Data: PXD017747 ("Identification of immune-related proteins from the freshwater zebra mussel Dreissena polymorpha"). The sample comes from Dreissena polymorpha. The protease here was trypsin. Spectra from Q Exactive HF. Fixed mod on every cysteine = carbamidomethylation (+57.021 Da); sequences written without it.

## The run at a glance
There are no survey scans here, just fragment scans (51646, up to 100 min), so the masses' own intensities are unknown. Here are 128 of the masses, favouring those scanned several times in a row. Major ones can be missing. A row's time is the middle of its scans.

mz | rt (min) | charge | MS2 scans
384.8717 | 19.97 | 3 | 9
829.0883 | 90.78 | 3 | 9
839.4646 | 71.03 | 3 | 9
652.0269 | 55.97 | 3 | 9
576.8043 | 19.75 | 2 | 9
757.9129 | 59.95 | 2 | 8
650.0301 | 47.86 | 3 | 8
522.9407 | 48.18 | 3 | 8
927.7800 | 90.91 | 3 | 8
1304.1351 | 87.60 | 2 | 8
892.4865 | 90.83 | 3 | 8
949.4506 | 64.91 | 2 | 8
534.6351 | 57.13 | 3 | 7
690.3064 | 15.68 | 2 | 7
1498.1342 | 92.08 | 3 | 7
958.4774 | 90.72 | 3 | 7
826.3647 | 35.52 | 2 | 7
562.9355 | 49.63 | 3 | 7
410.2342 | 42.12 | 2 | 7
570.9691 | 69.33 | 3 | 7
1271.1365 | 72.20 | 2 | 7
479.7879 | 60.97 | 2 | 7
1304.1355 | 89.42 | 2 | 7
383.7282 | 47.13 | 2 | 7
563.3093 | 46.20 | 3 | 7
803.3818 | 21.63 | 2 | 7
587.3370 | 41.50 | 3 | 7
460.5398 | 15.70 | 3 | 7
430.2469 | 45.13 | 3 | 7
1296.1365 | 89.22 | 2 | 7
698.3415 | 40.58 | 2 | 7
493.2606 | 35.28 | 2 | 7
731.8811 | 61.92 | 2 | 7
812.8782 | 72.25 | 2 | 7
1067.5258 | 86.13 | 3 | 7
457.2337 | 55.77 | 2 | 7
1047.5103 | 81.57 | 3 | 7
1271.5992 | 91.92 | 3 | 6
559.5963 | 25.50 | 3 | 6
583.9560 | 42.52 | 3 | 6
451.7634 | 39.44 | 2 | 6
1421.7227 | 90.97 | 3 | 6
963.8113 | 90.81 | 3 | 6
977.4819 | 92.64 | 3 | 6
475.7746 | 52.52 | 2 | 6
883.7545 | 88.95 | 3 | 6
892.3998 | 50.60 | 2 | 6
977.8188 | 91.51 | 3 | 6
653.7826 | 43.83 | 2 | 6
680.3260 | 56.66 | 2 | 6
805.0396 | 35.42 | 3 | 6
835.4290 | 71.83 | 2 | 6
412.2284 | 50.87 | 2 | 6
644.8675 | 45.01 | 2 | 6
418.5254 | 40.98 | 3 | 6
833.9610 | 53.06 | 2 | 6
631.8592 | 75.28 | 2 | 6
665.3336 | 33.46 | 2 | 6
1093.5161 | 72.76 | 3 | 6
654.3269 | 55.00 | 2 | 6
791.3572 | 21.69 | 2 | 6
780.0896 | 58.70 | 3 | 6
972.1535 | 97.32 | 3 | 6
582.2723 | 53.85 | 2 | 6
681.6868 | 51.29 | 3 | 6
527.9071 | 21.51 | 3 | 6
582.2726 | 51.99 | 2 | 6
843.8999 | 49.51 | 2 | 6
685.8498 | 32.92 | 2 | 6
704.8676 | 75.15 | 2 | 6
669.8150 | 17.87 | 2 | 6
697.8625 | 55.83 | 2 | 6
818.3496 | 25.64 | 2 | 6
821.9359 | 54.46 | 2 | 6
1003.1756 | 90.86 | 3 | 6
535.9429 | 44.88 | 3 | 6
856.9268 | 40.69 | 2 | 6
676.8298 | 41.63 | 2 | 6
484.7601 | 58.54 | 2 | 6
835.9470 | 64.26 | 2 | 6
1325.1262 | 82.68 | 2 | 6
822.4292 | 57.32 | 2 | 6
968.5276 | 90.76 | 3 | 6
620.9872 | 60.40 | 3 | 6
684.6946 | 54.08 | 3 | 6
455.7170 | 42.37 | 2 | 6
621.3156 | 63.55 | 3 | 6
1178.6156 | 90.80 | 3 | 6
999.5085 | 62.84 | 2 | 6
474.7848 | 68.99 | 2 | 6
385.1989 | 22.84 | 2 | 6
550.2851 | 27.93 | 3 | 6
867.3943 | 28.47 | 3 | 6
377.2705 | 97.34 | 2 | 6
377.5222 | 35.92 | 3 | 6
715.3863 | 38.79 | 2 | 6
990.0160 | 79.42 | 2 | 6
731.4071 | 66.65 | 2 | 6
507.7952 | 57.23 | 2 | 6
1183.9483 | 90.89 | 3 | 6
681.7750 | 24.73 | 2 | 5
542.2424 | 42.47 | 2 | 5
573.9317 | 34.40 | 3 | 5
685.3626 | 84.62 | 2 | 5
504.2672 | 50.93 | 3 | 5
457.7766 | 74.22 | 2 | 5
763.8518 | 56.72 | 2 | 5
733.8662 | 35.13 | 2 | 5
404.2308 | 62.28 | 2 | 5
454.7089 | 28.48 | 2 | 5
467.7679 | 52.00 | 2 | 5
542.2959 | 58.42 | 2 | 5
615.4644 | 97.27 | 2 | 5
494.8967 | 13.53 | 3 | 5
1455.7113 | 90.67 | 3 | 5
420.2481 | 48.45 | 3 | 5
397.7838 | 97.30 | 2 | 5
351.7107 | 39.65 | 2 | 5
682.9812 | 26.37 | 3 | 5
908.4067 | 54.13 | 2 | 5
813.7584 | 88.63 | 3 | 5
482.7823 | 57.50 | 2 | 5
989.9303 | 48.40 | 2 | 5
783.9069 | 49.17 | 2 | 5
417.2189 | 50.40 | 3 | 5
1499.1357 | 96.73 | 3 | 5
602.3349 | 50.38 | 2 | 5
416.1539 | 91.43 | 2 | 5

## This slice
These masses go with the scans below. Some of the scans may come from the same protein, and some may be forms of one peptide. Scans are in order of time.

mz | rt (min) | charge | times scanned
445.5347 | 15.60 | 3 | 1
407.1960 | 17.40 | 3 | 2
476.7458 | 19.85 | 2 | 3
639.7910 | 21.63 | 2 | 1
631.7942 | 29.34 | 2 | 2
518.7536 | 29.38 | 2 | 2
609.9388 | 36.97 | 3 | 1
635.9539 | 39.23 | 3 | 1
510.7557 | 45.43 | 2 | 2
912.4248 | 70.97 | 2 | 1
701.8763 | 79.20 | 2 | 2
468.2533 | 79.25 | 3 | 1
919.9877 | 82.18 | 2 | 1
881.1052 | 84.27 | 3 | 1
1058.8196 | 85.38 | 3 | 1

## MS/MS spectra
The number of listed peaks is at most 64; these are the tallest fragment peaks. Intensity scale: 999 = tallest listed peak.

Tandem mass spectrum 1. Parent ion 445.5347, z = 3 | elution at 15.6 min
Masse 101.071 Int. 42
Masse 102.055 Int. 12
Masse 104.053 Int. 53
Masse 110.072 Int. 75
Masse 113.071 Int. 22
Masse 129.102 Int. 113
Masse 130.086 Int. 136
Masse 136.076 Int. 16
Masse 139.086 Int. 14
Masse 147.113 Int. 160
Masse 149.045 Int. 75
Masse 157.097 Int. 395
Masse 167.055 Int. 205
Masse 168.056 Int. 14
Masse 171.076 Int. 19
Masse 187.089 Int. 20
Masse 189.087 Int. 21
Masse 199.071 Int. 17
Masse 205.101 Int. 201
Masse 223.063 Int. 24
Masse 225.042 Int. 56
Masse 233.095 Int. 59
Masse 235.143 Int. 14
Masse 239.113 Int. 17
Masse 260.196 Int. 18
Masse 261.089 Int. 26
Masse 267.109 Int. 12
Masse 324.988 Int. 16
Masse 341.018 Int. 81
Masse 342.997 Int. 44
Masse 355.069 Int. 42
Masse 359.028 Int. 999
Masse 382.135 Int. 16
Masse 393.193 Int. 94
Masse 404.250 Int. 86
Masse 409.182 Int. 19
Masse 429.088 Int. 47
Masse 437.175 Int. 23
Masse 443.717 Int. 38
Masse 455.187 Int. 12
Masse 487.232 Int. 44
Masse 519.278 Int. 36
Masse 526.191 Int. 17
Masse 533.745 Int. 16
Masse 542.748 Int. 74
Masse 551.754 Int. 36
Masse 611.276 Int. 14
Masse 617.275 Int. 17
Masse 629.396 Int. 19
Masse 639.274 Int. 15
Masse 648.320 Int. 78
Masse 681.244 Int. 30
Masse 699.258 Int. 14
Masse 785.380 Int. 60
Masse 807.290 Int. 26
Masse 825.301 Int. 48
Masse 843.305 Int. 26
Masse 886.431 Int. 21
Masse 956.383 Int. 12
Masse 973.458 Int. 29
Assigned peaks:
- y1, 147.11
- y2, 260.20
- y4, 404.25
- y5, 519.28
- y6, 648.32
- y7, 785.38
- y7++, 393.19
- y8, 886.43
- y8++, 443.72
- y9, 973.46
- y9++, 487.23
- y10++, 551.75
- y11++, 617.28
- b2, 233.10
- y1-H2O, 129.10
- y1-NH3, 130.09
- y10-H2O++, 542.75
- a2, 205.10
- internal HED, 382.14
- internal ESTH, 455.19
- Imm-E, 102.06
- Imm-M, 104.05
- Imm-H, 110.07
Matches:
- TMESTHEDSGIK (confidence 99%)
From: NTR domain-containing protein (DPMN_187031, A0A9D4DN93)

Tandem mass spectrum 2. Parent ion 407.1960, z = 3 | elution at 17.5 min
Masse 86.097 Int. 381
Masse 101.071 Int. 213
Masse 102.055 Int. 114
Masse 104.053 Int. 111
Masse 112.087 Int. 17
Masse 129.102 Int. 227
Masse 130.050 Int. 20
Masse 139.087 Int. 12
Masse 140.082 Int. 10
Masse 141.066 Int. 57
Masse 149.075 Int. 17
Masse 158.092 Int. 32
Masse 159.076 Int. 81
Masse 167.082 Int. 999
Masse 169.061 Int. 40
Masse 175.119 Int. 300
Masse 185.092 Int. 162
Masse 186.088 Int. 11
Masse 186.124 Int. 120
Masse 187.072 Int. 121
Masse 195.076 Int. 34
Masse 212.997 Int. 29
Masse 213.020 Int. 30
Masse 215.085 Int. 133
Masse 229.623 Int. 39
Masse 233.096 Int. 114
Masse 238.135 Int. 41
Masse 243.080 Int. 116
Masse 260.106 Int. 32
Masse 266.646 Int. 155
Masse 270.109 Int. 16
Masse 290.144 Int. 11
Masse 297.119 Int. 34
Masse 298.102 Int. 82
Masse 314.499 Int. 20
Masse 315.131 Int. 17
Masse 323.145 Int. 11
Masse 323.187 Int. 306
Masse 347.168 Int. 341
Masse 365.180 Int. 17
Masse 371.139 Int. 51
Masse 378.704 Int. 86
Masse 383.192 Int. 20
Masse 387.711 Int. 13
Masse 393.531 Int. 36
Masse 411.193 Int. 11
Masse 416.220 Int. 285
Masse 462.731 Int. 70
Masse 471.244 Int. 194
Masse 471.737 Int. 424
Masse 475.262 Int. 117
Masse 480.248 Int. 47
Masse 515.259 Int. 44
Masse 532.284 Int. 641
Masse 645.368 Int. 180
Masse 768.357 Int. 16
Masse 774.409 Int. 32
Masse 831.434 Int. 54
Assigned peaks:
- y1, 175.12
- y2, 290.14
- y3, 347.17
- y4, 475.26
- y4++, 238.14
- y5, 532.28
- y5++, 266.65
- y6, 645.37
- y6++, 323.19
- y7, 774.41
- y7++, 387.71
- y8, 831.43
- y8++, 416.22
- y9++, 480.25
- y1-NH3, 158.09
- y4-NH3++, 229.62
- y5-NH3, 515.26
- y7-H2O++, 378.70
- y9-H2O++, 471.24
- y9-NH3++, 471.74
- b2-H2O, 243.08
- b3-H2O, 371.14
- a1, 102.06
- a2, 233.10
- internal GE-CO, 159.08
- internal GE-H2O, 169.06
- internal QG, 186.09
- internal GK, 186.12
- internal GE, 187.07
- internal MQ, 260.11
- internal QGE-H2O, 297.12
- internal QGE, 315.13
- Imm-L/I, 86.10
- Imm-Q, 101.07
- Imm-M, 104.05
- Imm-R-NH3, 112.09
Matches:
- EMQGELGKGDR (confidence 99%)
From: NTR domain-containing protein (DPMN_187031, A0A9D4DN93)

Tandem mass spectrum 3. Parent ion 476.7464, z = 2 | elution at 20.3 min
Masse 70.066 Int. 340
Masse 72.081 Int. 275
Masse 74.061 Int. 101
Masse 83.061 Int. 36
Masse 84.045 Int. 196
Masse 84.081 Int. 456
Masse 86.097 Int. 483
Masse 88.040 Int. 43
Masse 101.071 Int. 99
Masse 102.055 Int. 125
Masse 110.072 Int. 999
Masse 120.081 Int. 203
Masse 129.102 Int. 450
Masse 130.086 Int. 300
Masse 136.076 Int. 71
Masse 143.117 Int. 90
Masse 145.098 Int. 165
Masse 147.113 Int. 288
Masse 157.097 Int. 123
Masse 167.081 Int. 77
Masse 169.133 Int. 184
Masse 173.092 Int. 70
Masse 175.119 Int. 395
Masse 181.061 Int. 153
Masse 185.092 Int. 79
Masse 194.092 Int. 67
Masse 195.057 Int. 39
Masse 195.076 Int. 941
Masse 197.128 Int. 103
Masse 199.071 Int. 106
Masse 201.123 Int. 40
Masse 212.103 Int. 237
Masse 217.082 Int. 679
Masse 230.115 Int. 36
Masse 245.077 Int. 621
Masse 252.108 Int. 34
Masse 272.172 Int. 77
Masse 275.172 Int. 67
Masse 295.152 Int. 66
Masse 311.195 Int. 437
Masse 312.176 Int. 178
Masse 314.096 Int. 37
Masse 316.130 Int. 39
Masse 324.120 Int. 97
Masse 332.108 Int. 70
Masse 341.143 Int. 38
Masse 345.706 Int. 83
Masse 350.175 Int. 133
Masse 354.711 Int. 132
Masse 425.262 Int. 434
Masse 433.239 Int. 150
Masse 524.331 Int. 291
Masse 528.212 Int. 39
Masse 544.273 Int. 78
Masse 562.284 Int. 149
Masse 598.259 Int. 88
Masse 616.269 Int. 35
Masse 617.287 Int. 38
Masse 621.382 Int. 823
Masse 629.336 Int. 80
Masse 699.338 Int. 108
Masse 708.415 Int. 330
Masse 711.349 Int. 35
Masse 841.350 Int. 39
Assigned peaks:
- y1, 175.12
- y2, 312.18
- y3, 425.26
- y4, 524.33
- y5, 621.38
- y5++, 311.20
- y6, 708.42
- y6++, 354.71
- b2, 245.08
- b3, 332.11
- y2-NH3, 295.15
- y6-H2O++, 345.71
- b3-H2O, 314.10
- a1, 88.04
- a2, 217.08
- internal SP-CO, 157.10
- internal SP-H2O, 167.08
- internal PV-CO, 169.13
- internal SP, 185.09
- internal PV, 197.13
- Imm-P, 70.07
- Imm-V, 72.08
- Imm-E-H2O, 84.05
- Imm-L/I, 86.10
- Imm-E, 102.06
- Imm-H, 110.07
Matches:
- DESPVIHR (confidence 99%)
From: NTR domain-containing protein (DPMN_187031, A0A9D4DN93)

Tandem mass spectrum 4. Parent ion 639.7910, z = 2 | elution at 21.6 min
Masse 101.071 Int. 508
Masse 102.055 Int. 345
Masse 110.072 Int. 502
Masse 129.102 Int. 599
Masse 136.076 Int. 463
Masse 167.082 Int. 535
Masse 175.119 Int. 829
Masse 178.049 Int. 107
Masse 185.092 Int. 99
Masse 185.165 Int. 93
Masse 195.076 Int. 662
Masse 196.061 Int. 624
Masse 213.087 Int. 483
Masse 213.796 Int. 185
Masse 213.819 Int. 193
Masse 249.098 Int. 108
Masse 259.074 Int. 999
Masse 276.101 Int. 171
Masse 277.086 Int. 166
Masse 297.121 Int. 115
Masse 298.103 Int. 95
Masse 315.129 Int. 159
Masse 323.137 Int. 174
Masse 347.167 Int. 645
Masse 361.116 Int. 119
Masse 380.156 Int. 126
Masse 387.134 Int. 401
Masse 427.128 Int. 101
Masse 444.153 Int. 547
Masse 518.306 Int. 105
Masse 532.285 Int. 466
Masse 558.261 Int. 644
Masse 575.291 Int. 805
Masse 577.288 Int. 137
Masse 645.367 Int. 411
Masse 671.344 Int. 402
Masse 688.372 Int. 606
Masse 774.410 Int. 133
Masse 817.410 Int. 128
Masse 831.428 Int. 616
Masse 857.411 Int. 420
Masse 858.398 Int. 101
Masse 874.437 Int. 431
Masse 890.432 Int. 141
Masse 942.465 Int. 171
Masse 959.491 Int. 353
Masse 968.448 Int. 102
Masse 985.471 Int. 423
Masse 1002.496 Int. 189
Assigned peaks:
- y1, 175.12
- y3, 347.17
- y5, 575.29
- y6, 688.37
- y7, 817.41
- y8, 874.44
- y9, 1002.50
- b2, 277.09
- y5-NH3, 558.26
- y6-NH3, 671.34
- y8-NH3, 857.41
- y9-NH3, 985.47
- b2-CH4SO, 213.09
- b2-H2O, 259.07
- b3-H2O, 387.13
- b4-H2O, 444.15
- a1, 102.06
- internal M(+15.99)Q, 276.10
- internal QGE-H2O, 297.12
- internal QGE, 315.13
- Imm-Q, 101.07
Matches:
- EM(+15.99)QGELGK(+43.01)GDR (confidence 85%)
- other (confidence 15%)
From: NTR domain-containing protein (DPMN_187031, A0A9D4DN93)

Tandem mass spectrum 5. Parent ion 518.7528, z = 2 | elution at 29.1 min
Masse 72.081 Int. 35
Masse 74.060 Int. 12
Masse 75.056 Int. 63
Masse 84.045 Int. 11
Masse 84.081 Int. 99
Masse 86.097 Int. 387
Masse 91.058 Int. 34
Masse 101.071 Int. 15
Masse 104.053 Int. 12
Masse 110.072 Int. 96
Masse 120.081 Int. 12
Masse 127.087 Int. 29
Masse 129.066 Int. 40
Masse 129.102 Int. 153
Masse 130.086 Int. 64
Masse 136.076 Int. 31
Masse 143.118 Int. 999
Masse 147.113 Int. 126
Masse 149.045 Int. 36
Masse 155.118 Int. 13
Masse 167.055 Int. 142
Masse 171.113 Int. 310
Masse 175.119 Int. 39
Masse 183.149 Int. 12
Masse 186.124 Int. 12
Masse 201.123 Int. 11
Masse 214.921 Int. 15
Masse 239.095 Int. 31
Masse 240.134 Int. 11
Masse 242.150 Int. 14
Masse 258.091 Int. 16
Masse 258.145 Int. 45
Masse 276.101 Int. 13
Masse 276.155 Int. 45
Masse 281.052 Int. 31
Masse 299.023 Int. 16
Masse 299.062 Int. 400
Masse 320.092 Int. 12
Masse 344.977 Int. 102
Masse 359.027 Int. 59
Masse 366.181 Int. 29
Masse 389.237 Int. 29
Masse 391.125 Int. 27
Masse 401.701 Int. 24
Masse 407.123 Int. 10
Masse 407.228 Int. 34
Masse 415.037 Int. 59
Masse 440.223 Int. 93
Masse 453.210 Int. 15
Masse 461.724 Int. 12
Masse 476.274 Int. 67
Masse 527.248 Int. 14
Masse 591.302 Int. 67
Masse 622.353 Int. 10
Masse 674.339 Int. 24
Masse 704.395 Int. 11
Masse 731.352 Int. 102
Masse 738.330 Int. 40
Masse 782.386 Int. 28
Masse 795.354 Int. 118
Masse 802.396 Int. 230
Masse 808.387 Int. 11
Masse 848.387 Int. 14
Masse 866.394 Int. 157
Assigned peaks:
- y1, 147.11
- y2, 276.16
- y3, 389.24
- y4, 476.27
- y5, 591.30
- y6, 738.33
- y7, 795.35
- y8, 866.39
- b2, 171.11
- b3, 242.15
- y1-H2O, 129.10
- y1-NH3, 130.09
- y2-H2O, 258.15
- y6-CH4SO, 674.34
- y7-CH4SO, 731.35
- y8-CH4SO, 802.40
- y8-H2O, 848.39
- a2, 143.12
- internal AG-CO, 101.07
- internal AG, 129.07
- internal SL, 201.12
- internal AGM(+15.99), 276.10
- internal GM(+15.99)D, 320.09
- internal AGM(+15.99)D, 391.13
- internal GM(+15.99)DS, 407.12
- Imm-E-H2O, 84.05
- Imm-K-NH3, 84.08
- Imm-L/I, 86.10
- Imm-M, 104.05
Matches:
- GIAGM(+15.99)DSLEK (confidence 99%)
From: NTR domain-containing protein (DPMN_187031, A0A9D4DN93)

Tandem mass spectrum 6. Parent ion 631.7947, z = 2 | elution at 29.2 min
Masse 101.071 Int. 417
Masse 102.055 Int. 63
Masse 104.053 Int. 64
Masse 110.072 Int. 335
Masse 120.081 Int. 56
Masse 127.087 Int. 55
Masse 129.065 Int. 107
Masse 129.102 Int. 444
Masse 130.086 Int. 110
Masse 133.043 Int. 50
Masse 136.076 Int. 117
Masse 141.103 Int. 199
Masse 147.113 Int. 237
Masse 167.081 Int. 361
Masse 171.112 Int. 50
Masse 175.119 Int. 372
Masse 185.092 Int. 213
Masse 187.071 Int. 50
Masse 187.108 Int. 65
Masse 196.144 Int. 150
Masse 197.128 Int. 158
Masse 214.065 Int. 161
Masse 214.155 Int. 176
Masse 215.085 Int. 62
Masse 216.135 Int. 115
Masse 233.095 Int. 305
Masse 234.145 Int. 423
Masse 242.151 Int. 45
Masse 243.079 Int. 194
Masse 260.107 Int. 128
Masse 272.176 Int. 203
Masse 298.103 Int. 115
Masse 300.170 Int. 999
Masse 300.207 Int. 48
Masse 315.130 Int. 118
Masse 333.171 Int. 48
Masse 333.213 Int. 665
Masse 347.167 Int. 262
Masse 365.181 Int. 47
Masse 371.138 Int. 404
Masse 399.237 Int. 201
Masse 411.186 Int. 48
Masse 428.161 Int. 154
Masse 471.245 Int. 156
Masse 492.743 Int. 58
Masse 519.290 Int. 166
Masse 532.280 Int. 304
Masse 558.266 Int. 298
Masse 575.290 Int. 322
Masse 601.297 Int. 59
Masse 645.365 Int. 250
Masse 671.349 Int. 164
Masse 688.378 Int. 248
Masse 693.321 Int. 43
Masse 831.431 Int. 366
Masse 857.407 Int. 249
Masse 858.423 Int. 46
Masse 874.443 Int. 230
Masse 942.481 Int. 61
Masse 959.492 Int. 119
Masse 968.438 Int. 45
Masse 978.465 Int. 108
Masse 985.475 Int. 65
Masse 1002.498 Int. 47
Against scan 4, the neutral mass is about 15.99 Da lighter. The peaks in common include scan 4's y1, y3, y5, y6, y8 and y9.
Assigned peaks:
- y1, 175.12
- y3, 347.17
- y5, 575.29
- y6, 688.38
- y8, 874.44
- y9, 1002.50
- y5-NH3, 558.27
- y6-NH3, 671.35
- y8-NH3, 857.41
- y9-NH3, 985.48
- y9-H2O++, 492.74
- b2-H2O, 243.08
- b3-H2O, 371.14
- b4-H2O, 428.16
- a1, 102.06
- a2, 233.10
- internal QGE, 315.13
- internal LGK(+43.01)G, 399.24
- Imm-Q, 101.07
- Imm-M, 104.05
Matches:
- EMQGELGK(+43.01)GDR (confidence 90%)
From: NTR domain-containing protein (DPMN_187031, A0A9D4DN93)

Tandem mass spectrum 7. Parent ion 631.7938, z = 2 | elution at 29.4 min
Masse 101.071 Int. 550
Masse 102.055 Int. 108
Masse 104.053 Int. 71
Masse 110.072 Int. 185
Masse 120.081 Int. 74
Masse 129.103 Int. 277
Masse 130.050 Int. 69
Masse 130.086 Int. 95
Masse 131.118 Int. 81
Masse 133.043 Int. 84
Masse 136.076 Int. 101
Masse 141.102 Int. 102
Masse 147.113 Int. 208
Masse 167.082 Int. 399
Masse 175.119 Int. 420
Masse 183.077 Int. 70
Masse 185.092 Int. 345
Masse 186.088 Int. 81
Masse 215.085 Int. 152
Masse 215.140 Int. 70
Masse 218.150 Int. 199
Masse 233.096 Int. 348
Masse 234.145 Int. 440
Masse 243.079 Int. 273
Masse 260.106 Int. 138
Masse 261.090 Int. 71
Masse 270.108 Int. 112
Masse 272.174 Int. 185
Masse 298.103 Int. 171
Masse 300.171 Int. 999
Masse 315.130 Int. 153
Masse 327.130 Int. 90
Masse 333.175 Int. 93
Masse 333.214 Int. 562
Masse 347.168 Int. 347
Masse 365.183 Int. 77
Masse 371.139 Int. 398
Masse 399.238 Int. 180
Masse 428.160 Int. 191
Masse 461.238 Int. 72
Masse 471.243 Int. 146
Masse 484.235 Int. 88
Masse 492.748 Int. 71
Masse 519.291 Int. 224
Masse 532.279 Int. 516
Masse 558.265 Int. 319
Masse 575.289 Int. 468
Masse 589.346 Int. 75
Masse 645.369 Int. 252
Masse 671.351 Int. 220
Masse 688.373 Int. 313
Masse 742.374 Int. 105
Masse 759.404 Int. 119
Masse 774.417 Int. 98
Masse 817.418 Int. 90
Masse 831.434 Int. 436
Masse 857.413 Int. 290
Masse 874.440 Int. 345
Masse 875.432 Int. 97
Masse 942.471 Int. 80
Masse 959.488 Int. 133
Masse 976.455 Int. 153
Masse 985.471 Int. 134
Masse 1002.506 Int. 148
Same precursor as scan 6 and at about the same time. Recurring here: scan 6's y1, y3, y5, y6, y8 and y9.
Assigned peaks:
- y1, 175.12
- y3, 347.17
- y5, 575.29
- y6, 688.37
- y7, 817.42
- y8, 874.44
- y9, 1002.51
- b2, 261.09
- y5-NH3, 558.27
- y6-NH3, 671.35
- y8-NH3, 857.41
- y9-NH3, 985.47
- y9-H2O++, 492.75
- b2-H2O, 243.08
- b3-H2O, 371.14
- b4-H2O, 428.16
- a1, 102.06
- a2, 233.10
- internal QGE, 315.13
- internal LGK(+43.01)G, 399.24
- Imm-Q, 101.07
- Imm-M, 104.05
Matches:
- EMQGELGK(+43.01)GDR (confidence 90%)
From: NTR domain-containing protein (DPMN_187031, A0A9D4DN93)

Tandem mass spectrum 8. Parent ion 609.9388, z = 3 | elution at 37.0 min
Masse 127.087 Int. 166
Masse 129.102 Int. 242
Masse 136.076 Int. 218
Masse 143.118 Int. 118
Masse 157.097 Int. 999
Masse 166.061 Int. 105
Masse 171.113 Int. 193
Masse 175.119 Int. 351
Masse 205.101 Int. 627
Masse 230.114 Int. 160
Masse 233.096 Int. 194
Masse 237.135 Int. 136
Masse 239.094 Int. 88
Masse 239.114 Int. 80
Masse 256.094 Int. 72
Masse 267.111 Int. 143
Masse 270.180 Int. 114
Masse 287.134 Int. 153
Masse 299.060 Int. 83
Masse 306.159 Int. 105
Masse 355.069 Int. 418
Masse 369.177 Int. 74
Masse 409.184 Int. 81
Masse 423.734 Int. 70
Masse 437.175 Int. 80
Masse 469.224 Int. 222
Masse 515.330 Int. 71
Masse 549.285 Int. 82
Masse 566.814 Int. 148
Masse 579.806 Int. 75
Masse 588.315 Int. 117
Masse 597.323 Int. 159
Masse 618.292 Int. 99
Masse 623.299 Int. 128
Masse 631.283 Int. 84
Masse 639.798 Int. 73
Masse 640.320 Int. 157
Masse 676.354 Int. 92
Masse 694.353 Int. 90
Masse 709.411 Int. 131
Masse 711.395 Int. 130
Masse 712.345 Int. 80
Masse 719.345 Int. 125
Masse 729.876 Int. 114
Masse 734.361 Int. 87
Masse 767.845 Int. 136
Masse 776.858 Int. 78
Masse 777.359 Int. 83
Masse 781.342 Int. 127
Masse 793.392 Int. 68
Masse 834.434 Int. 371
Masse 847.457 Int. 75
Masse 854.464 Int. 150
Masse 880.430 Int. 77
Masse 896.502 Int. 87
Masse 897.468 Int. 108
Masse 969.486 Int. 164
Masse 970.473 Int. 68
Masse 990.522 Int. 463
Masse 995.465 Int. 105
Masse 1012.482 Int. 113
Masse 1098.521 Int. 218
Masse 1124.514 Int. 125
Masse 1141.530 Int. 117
Against scan 1, the neutral mass is about 493.21 Da heavier. Shared peaks include scan 1's b2. Shifted by that mass, divided by the ion's charge: that scan's y1 to 640.32 (y4 here), y4 to 897.47 (y7 here), y5 to 1012.48 (y8 here), y6 to 1141.53 (y9 here), y7++ to 639.80 (y10++ here).
Assigned peaks:
- y1, 175.12
- y2, 306.16
- y3, 469.22
- y4, 640.32
- y7, 897.47
- y8, 1012.48
- y9, 1141.53
- y10++, 639.80
- b2, 233.10
- y4-NH3, 623.30
- y6-NH3, 793.39
- y7-NH3, 880.43
- y8-NH3, 995.47
- y9-NH3, 1124.51
- y10-NH3++, 631.28
- a2, 205.10
- Imm-Y, 136.08
Matches:
- TMESTHEDSGIK(+43.01)YMR (confidence 85%)
- other (confidence 15%)
From: NTR domain-containing protein (DPMN_187031, A0A9D4DN93)

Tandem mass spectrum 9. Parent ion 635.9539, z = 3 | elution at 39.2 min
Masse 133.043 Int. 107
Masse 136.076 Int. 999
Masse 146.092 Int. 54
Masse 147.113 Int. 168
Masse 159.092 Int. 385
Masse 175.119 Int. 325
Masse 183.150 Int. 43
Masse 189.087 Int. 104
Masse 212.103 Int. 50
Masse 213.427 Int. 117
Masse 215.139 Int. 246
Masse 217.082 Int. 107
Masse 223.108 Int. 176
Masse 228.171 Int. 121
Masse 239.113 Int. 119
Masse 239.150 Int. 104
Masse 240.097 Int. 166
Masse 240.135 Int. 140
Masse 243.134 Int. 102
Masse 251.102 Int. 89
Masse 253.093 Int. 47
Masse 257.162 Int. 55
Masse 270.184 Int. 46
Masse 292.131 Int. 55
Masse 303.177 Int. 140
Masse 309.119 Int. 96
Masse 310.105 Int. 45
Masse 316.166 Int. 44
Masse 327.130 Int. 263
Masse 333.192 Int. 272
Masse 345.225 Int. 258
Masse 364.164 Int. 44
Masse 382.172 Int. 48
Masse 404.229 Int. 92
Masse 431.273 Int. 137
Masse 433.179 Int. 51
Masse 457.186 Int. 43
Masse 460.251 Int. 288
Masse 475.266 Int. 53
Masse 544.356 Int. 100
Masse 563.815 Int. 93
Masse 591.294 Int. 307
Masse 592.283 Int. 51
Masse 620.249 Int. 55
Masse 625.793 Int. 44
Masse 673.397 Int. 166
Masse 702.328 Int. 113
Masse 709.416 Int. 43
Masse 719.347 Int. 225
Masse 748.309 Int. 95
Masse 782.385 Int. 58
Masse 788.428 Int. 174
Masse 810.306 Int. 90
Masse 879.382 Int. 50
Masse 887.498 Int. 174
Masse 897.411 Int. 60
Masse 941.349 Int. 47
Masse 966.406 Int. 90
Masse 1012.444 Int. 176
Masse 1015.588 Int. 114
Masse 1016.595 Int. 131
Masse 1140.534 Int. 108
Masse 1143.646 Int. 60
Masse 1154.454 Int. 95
Assigned peaks:
- y1, 147.11
- y2, 333.19
- y3, 404.23
- y4, 475.27
- y7, 782.39
- y8, 897.41
- y9, 1012.44
- y10, 1140.53
- y11-H2O++, 625.79
- b2-H2O, 239.11
- b2-NH3, 240.10
- b3-NH3, 327.13
- b4-H2O, 457.19
- b5-H2O, 620.25
- b6-H2O, 748.31
- Imm-Y, 136.08
- Imm-W, 159.09
Matches:
- QQSMYQKDDGSYAAWK (confidence 99%)
From: NTR domain-containing protein (DPMN_187031, A0A9D4DN93)

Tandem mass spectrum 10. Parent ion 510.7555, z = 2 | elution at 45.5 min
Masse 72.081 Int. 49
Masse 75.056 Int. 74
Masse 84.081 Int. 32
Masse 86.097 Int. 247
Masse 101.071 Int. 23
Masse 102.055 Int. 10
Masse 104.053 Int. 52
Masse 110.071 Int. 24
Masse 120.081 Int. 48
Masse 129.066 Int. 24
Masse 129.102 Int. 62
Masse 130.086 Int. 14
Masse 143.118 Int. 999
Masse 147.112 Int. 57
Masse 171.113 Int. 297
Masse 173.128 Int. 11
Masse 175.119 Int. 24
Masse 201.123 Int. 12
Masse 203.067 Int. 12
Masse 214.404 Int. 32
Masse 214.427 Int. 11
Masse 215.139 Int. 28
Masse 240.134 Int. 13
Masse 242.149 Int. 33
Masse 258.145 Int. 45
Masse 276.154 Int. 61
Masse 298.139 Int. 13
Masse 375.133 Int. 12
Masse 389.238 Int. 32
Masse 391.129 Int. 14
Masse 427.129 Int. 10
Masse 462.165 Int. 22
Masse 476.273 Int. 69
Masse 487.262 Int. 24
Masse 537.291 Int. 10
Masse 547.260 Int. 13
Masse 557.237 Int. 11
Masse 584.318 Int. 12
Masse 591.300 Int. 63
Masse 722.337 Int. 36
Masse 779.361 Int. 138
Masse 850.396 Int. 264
Against scan 5, the neutral mass is about 15.99 Da lighter. The peaks in common include scan 5's b2, b3, y1, y2, y3, y4 and y5. Shifted by that mass: scan 5's y6 to 722.34, y7 to 779.36, y8 to 850.40.
Assigned peaks:
- y1, 147.11
- y2, 276.15
- y3, 389.24
- y4, 476.27
- y5, 591.30
- y6, 722.34
- y7, 779.36
- y8, 850.40
- b2, 171.11
- b3, 242.15
- y1-H2O, 129.10
- y1-NH3, 130.09
- y2-H2O, 258.15
- a2, 143.12
- internal AG-CO, 101.07
- internal AG, 129.07
- internal SL-CO, 173.13
- internal SL, 201.12
- internal DS, 203.07
- internal AGMD, 375.13
- internal GMDS, 391.13
- Imm-K-NH3, 84.08
- Imm-L/I, 86.10
- Imm-E, 102.06
- Imm-M, 104.05
Matches:
- GIAGMDSLEK (confidence 99%)
From: NTR domain-containing protein (DPMN_187031, A0A9D4DN93)

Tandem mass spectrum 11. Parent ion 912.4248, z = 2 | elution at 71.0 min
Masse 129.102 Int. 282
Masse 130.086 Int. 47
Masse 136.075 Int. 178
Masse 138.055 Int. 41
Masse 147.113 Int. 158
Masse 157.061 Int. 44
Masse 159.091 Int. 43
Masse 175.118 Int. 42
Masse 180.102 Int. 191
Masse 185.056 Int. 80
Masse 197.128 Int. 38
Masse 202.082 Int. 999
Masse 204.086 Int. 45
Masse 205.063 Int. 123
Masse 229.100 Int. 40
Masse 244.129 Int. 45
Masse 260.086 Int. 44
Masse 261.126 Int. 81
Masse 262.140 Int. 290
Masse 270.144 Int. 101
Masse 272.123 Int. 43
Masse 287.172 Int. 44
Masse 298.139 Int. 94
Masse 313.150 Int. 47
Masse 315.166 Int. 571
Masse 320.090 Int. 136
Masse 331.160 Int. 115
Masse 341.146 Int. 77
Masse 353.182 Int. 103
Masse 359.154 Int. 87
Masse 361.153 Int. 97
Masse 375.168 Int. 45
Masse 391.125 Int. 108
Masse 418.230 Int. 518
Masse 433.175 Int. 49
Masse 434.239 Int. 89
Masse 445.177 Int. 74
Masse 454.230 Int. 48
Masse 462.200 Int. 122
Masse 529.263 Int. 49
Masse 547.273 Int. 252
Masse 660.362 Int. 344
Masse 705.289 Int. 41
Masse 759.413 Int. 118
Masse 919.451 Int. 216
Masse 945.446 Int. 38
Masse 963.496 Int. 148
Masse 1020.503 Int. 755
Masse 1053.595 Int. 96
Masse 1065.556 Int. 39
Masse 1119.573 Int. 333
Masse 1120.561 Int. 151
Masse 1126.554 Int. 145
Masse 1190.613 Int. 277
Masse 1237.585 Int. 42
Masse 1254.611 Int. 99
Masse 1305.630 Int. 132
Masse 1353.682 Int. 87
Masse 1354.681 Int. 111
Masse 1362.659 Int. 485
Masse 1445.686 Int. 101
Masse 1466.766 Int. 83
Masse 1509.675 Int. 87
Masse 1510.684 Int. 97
Assigned peaks:
- y1, 147.11
- y2, 262.14
- y4, 418.23
- y5, 547.27
- y6, 660.36
- y8, 919.45
- y9, 1020.50
- y10, 1119.57
- y11, 1190.61
- y12, 1305.63
- y13, 1362.66
- b2, 202.08
- b3, 315.17
- b4, 462.20
- b7, 705.29
- y1-H2O, 129.10
- y1-NH3, 130.09
- y2-H2O, 244.13
- y5-H2O, 529.26
- y14-CH4SO, 1445.69
- b2-NH3, 185.06
- b3-NH3, 298.14
- b4-NH3, 445.18
- a3, 287.17
- internal M(+15.99)G, 205.06
- internal LM(+15.99), 261.13
- internal GVD, 272.12
- internal M(+15.99)GD, 320.09
- internal VTC, 361.15
- internal NLM(+15.99), 375.17
- internal M(+15.99)GDA, 391.13
- internal LM(+15.99)GD, 433.18
Matches:
- SNLM(+15.99)GDAVTCVLEGVDK (confidence 90%)
From: NTR domain-containing protein (DPMN_187031, A0A9D4DN93)

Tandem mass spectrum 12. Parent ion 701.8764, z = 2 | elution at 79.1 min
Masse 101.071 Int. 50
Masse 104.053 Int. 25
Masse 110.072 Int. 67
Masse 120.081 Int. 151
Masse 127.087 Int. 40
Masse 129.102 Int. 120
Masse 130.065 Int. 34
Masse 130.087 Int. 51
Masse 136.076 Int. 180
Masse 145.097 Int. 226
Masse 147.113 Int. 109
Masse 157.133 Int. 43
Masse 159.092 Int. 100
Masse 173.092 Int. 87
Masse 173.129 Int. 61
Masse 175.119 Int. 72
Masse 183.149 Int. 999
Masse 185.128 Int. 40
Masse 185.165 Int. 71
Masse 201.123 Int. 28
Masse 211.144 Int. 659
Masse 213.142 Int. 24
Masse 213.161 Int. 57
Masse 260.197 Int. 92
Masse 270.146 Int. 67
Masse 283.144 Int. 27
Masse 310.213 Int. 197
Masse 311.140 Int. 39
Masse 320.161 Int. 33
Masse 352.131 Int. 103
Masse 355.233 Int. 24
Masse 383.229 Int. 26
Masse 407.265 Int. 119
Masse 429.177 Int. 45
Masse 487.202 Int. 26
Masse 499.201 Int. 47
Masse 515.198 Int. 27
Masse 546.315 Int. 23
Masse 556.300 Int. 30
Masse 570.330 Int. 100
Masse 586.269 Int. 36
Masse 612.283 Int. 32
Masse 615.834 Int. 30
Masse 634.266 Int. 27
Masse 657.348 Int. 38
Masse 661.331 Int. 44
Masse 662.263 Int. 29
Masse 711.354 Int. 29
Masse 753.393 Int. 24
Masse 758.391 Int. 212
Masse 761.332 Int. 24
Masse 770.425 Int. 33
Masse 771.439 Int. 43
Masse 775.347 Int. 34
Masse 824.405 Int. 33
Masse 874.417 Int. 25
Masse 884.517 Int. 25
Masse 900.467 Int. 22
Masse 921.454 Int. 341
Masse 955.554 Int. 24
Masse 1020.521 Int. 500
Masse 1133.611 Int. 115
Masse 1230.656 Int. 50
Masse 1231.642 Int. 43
Assigned peaks:
- y1, 147.11
- y2, 260.20
- y3, 407.27
- y4, 570.33
- y6, 758.39
- y7, 921.45
- y8, 1020.52
- y9, 1133.61
- y10, 1230.66
- y10++, 615.83
- b2, 173.09
- b3, 270.15
- b4, 383.23
- y1-H2O, 129.10
- y1-NH3, 130.09
- a2, 145.10
- a4, 355.23
- internal PI-CO, 183.15
- internal IV-CO, 185.17
- internal PI, 211.14
- internal IV, 213.16
- internal YF-CO, 283.14
- internal PIV, 310.21
- internal YF, 311.14
- internal VYG, 320.16
- internal YGM, 352.13
- internal GMYF, 499.20
- internal YGMY, 515.20
- Imm-M, 104.05
- Imm-F, 120.08
- Imm-Y, 136.08
Matches:
- TAPIVYGMYFLK (confidence 99%)
From: NTR domain-containing protein (DPMN_187031, A0A9D4DN93)

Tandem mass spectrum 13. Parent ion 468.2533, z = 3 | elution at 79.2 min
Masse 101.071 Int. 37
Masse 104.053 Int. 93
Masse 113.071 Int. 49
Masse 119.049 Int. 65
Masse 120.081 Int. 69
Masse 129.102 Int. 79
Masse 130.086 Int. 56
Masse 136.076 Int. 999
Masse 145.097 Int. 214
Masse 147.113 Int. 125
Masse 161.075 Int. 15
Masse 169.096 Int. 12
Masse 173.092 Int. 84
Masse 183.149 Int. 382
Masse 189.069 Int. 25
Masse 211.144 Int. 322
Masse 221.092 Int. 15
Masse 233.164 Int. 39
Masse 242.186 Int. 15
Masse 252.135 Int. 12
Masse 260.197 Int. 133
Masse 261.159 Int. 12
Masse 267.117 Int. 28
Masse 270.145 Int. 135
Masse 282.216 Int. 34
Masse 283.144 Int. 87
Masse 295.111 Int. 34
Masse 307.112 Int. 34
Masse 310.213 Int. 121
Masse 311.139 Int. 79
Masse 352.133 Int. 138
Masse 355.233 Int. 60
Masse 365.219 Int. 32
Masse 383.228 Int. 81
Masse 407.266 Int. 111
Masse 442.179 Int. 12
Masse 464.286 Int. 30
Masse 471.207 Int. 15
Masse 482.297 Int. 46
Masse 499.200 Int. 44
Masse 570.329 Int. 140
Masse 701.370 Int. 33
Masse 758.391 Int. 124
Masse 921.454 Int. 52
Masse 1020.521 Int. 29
The same neutral mass as scan 12, in a different charge state and at about the same time. The peaks in common include scan 12's b4, y1, y2, y3, y4, y6, y7 and y8.
Assigned peaks:
- y1, 147.11
- y2, 260.20
- y3, 407.27
- y4, 570.33
- y5, 701.37
- y6, 758.39
- y7, 921.45
- y8, 1020.52
- b2, 173.09
- b3, 270.15
- b4, 383.23
- b5, 482.30
- y1-H2O, 129.10
- y1-NH3, 130.09
- y2-H2O, 242.19
- b3-H2O, 252.14
- b4-H2O, 365.22
- b5-H2O, 464.29
- a2, 145.10
- a4, 355.23
- internal GM-CO, 161.08
- internal AP, 169.10
- internal PI-CO, 183.15
- internal GM, 189.07
- internal PI, 211.14
- internal YG, 221.09
- internal FL-CO, 233.16
- internal FL, 261.16
- internal MY-CO, 267.12
- internal YF-CO, 283.14
- internal MY, 295.11
- internal PIV, 310.21
- internal YF, 311.14
- internal YGM, 352.13
- internal MYF, 442.18
- internal GMYF, 499.20
- Imm-M, 104.05
- Imm-F, 120.08
- Imm-Y, 136.08
Matches:
- TAPIVYGMYFLK (confidence 99%)
From: NTR domain-containing protein (DPMN_187031, A0A9D4DN93)

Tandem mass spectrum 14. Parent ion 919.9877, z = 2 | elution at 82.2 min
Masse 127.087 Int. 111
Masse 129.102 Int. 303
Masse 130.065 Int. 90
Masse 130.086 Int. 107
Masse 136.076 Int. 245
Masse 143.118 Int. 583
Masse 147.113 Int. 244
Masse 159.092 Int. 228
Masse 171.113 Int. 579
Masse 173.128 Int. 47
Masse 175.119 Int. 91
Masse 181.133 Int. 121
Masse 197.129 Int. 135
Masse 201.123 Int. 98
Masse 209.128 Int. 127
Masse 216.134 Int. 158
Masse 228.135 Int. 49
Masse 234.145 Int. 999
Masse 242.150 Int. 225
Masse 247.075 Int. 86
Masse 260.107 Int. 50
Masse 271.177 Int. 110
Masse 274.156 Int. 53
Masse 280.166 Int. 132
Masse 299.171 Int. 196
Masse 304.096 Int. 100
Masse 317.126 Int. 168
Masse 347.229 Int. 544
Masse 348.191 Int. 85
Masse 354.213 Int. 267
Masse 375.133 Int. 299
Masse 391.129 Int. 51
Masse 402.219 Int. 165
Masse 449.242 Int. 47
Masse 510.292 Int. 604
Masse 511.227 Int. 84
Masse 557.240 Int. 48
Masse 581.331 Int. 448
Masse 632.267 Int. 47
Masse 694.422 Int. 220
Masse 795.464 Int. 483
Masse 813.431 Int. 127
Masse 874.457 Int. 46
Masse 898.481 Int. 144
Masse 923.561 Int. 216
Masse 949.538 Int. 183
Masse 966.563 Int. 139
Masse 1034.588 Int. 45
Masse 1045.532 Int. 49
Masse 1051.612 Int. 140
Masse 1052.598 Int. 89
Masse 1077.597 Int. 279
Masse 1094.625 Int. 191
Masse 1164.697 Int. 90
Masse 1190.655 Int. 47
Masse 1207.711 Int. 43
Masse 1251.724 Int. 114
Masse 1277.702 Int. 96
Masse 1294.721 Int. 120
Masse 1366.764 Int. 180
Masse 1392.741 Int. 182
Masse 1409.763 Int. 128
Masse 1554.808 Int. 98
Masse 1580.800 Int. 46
Assigned peaks: nothing assigned
Matches: no peptide assigned

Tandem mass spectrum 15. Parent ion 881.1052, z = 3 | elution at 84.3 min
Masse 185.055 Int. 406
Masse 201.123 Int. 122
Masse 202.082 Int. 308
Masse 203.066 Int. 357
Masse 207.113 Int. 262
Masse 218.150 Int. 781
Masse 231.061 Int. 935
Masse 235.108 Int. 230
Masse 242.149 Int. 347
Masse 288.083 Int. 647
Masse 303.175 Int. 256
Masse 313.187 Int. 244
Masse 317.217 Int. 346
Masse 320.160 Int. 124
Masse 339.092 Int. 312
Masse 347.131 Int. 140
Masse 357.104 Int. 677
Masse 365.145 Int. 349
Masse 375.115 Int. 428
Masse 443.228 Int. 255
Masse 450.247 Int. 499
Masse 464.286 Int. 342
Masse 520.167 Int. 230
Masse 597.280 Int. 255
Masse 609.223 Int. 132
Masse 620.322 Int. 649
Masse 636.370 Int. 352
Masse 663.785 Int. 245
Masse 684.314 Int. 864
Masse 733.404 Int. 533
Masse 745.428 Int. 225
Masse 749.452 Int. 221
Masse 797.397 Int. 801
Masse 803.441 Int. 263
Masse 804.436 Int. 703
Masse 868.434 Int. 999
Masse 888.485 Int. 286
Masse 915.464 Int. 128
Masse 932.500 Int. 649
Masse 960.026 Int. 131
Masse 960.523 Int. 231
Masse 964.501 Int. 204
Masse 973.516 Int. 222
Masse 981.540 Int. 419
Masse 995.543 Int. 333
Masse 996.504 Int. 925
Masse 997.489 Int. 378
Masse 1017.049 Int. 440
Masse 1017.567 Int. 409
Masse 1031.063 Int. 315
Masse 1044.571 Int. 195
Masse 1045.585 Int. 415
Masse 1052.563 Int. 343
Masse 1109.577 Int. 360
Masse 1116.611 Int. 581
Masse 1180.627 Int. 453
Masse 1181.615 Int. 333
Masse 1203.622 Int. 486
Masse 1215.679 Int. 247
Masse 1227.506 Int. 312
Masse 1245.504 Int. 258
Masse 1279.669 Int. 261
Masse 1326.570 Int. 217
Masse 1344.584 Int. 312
Assigned peaks:
- y2, 218.15
- y3, 317.22
- y4, 464.29
- y6, 636.37
- y7, 749.45
- y13++, 745.43
- y15++, 888.49
- y16++, 981.54
- y17++, 1017.05
- y18++, 1052.56
- b2, 231.06
- b3, 288.08
- b4, 375.12
- b6, 609.22
- y2-NH3, 201.12
- b4-H2O, 357.10
- b5-H2O, 520.17
- a2, 203.07
- internal TAF, 320.16
Matches:
- DDGSYAAWK(+43.01)DRPTSLWLTAFVAK (confidence 90%)
From: NTR domain-containing protein (DPMN_187031, A0A9D4DN93)

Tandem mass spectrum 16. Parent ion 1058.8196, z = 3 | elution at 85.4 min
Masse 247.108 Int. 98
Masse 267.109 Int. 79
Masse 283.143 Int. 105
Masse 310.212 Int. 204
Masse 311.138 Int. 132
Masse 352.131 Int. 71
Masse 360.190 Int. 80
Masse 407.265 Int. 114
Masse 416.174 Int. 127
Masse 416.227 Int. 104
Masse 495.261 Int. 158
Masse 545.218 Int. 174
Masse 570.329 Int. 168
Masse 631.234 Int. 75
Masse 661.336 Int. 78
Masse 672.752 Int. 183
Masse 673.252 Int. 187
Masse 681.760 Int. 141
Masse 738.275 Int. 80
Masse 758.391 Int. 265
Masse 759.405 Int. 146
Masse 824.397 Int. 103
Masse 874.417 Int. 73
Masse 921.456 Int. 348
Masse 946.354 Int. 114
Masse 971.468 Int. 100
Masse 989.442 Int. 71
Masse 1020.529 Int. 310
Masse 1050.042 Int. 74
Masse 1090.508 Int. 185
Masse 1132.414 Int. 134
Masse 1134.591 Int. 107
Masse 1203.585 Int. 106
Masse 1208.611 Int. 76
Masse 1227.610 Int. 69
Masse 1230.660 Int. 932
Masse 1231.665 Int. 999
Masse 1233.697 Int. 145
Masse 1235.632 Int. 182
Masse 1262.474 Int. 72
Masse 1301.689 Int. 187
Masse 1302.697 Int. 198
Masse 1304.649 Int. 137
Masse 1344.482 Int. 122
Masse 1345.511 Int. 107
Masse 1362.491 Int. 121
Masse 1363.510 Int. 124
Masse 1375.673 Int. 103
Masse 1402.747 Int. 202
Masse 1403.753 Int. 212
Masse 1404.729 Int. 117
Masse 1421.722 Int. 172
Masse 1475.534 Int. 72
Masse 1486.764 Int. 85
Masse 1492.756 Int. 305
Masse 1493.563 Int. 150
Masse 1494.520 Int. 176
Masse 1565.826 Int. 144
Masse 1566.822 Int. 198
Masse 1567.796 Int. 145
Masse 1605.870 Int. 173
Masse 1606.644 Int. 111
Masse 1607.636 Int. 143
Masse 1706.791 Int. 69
Relative to scan 12, the neutral mass is about 1771.70 Da heavier. The peaks in common include scan 12's y3, y4, y6, y7, y8 and y10.
Assigned peaks:
- y3, 407.27
- y4, 570.33
- y6, 758.39
- y7, 921.46
- y8, 1020.53
- y10, 1230.66
- y11, 1301.69
- y12, 1402.75
- internal PQG, 283.14
- internal PIV, 310.21
- internal YGM, 352.13
- internal PIVYGM, 661.34
- y10 M+1, 1231.67
- y11 M+1, 1302.70
- y12 M+1, 1403.75
Matches:
- MFNDPQGCGEQTMIYTAPIVYGMYFLK (confidence 90%)
From: NTR domain-containing protein (DPMN_187031, A0A9D4DN93)
Likely co-fragmented peptide: FYVNSEATLTDTELDGSPR, 2+, precursor 1058.00. Ions: b2 311.14, y4 416.23, y10 1090.51, y11 1203.59, y13 1375.67

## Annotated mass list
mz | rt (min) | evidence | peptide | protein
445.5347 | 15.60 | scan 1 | TMESTHEDSGIK | NTR domain-containing protein (A0A9D4DN93)
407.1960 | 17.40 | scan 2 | EMQGELGKGDR | NTR domain-containing protein (A0A9D4DN93)
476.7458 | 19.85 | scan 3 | DESPVIHR | NTR domain-containing protein (A0A9D4DN93)
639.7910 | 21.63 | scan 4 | EM(+15.99)QGELGK(+43.01)GDR | NTR domain-containing protein (A0A9D4DN93)
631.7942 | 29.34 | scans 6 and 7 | EMQGELGK(+43.01)GDR | NTR domain-containing protein (A0A9D4DN93)
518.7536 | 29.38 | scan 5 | GIAGM(+15.99)DSLEK | NTR domain-containing protein (A0A9D4DN93)
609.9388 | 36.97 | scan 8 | TMESTHEDSGIK(+43.01)YMR | NTR domain-containing protein (A0A9D4DN93)
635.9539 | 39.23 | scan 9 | QQSMYQKDDGSYAAWK | NTR domain-containing protein (A0A9D4DN93)
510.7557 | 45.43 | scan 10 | GIAGMDSLEK | NTR domain-containing protein (A0A9D4DN93)
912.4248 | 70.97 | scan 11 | SNLM(+15.99)GDAVTCVLEGVDK | NTR domain-containing protein (A0A9D4DN93)
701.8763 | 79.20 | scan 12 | TAPIVYGMYFLK | NTR domain-containing protein (A0A9D4DN93)
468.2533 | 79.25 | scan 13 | TAPIVYGMYFLK | NTR domain-containing protein (A0A9D4DN93)
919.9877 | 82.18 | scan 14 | unknown | -
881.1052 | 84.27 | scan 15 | DDGSYAAWK(+43.01)DRPTSLWLTAFVAK | NTR domain-containing protein (A0A9D4DN93)
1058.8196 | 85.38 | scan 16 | MFNDPQGCGEQTMIYTAPIVYGMYFLK | NTR domain-containing protein (A0A9D4DN93)

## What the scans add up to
- Scans 1, 2, 3, 4, 5, 6, 7, 8, 9, 10, 11, 12, 13, 15 and 16: 10 peptides of NTR domain-containing protein (DPMN_187031, A0A9D4DN93). These scans cover residues 799-842, 846-860, 866-895, 906-915 and 932-950 of its 1534 residues.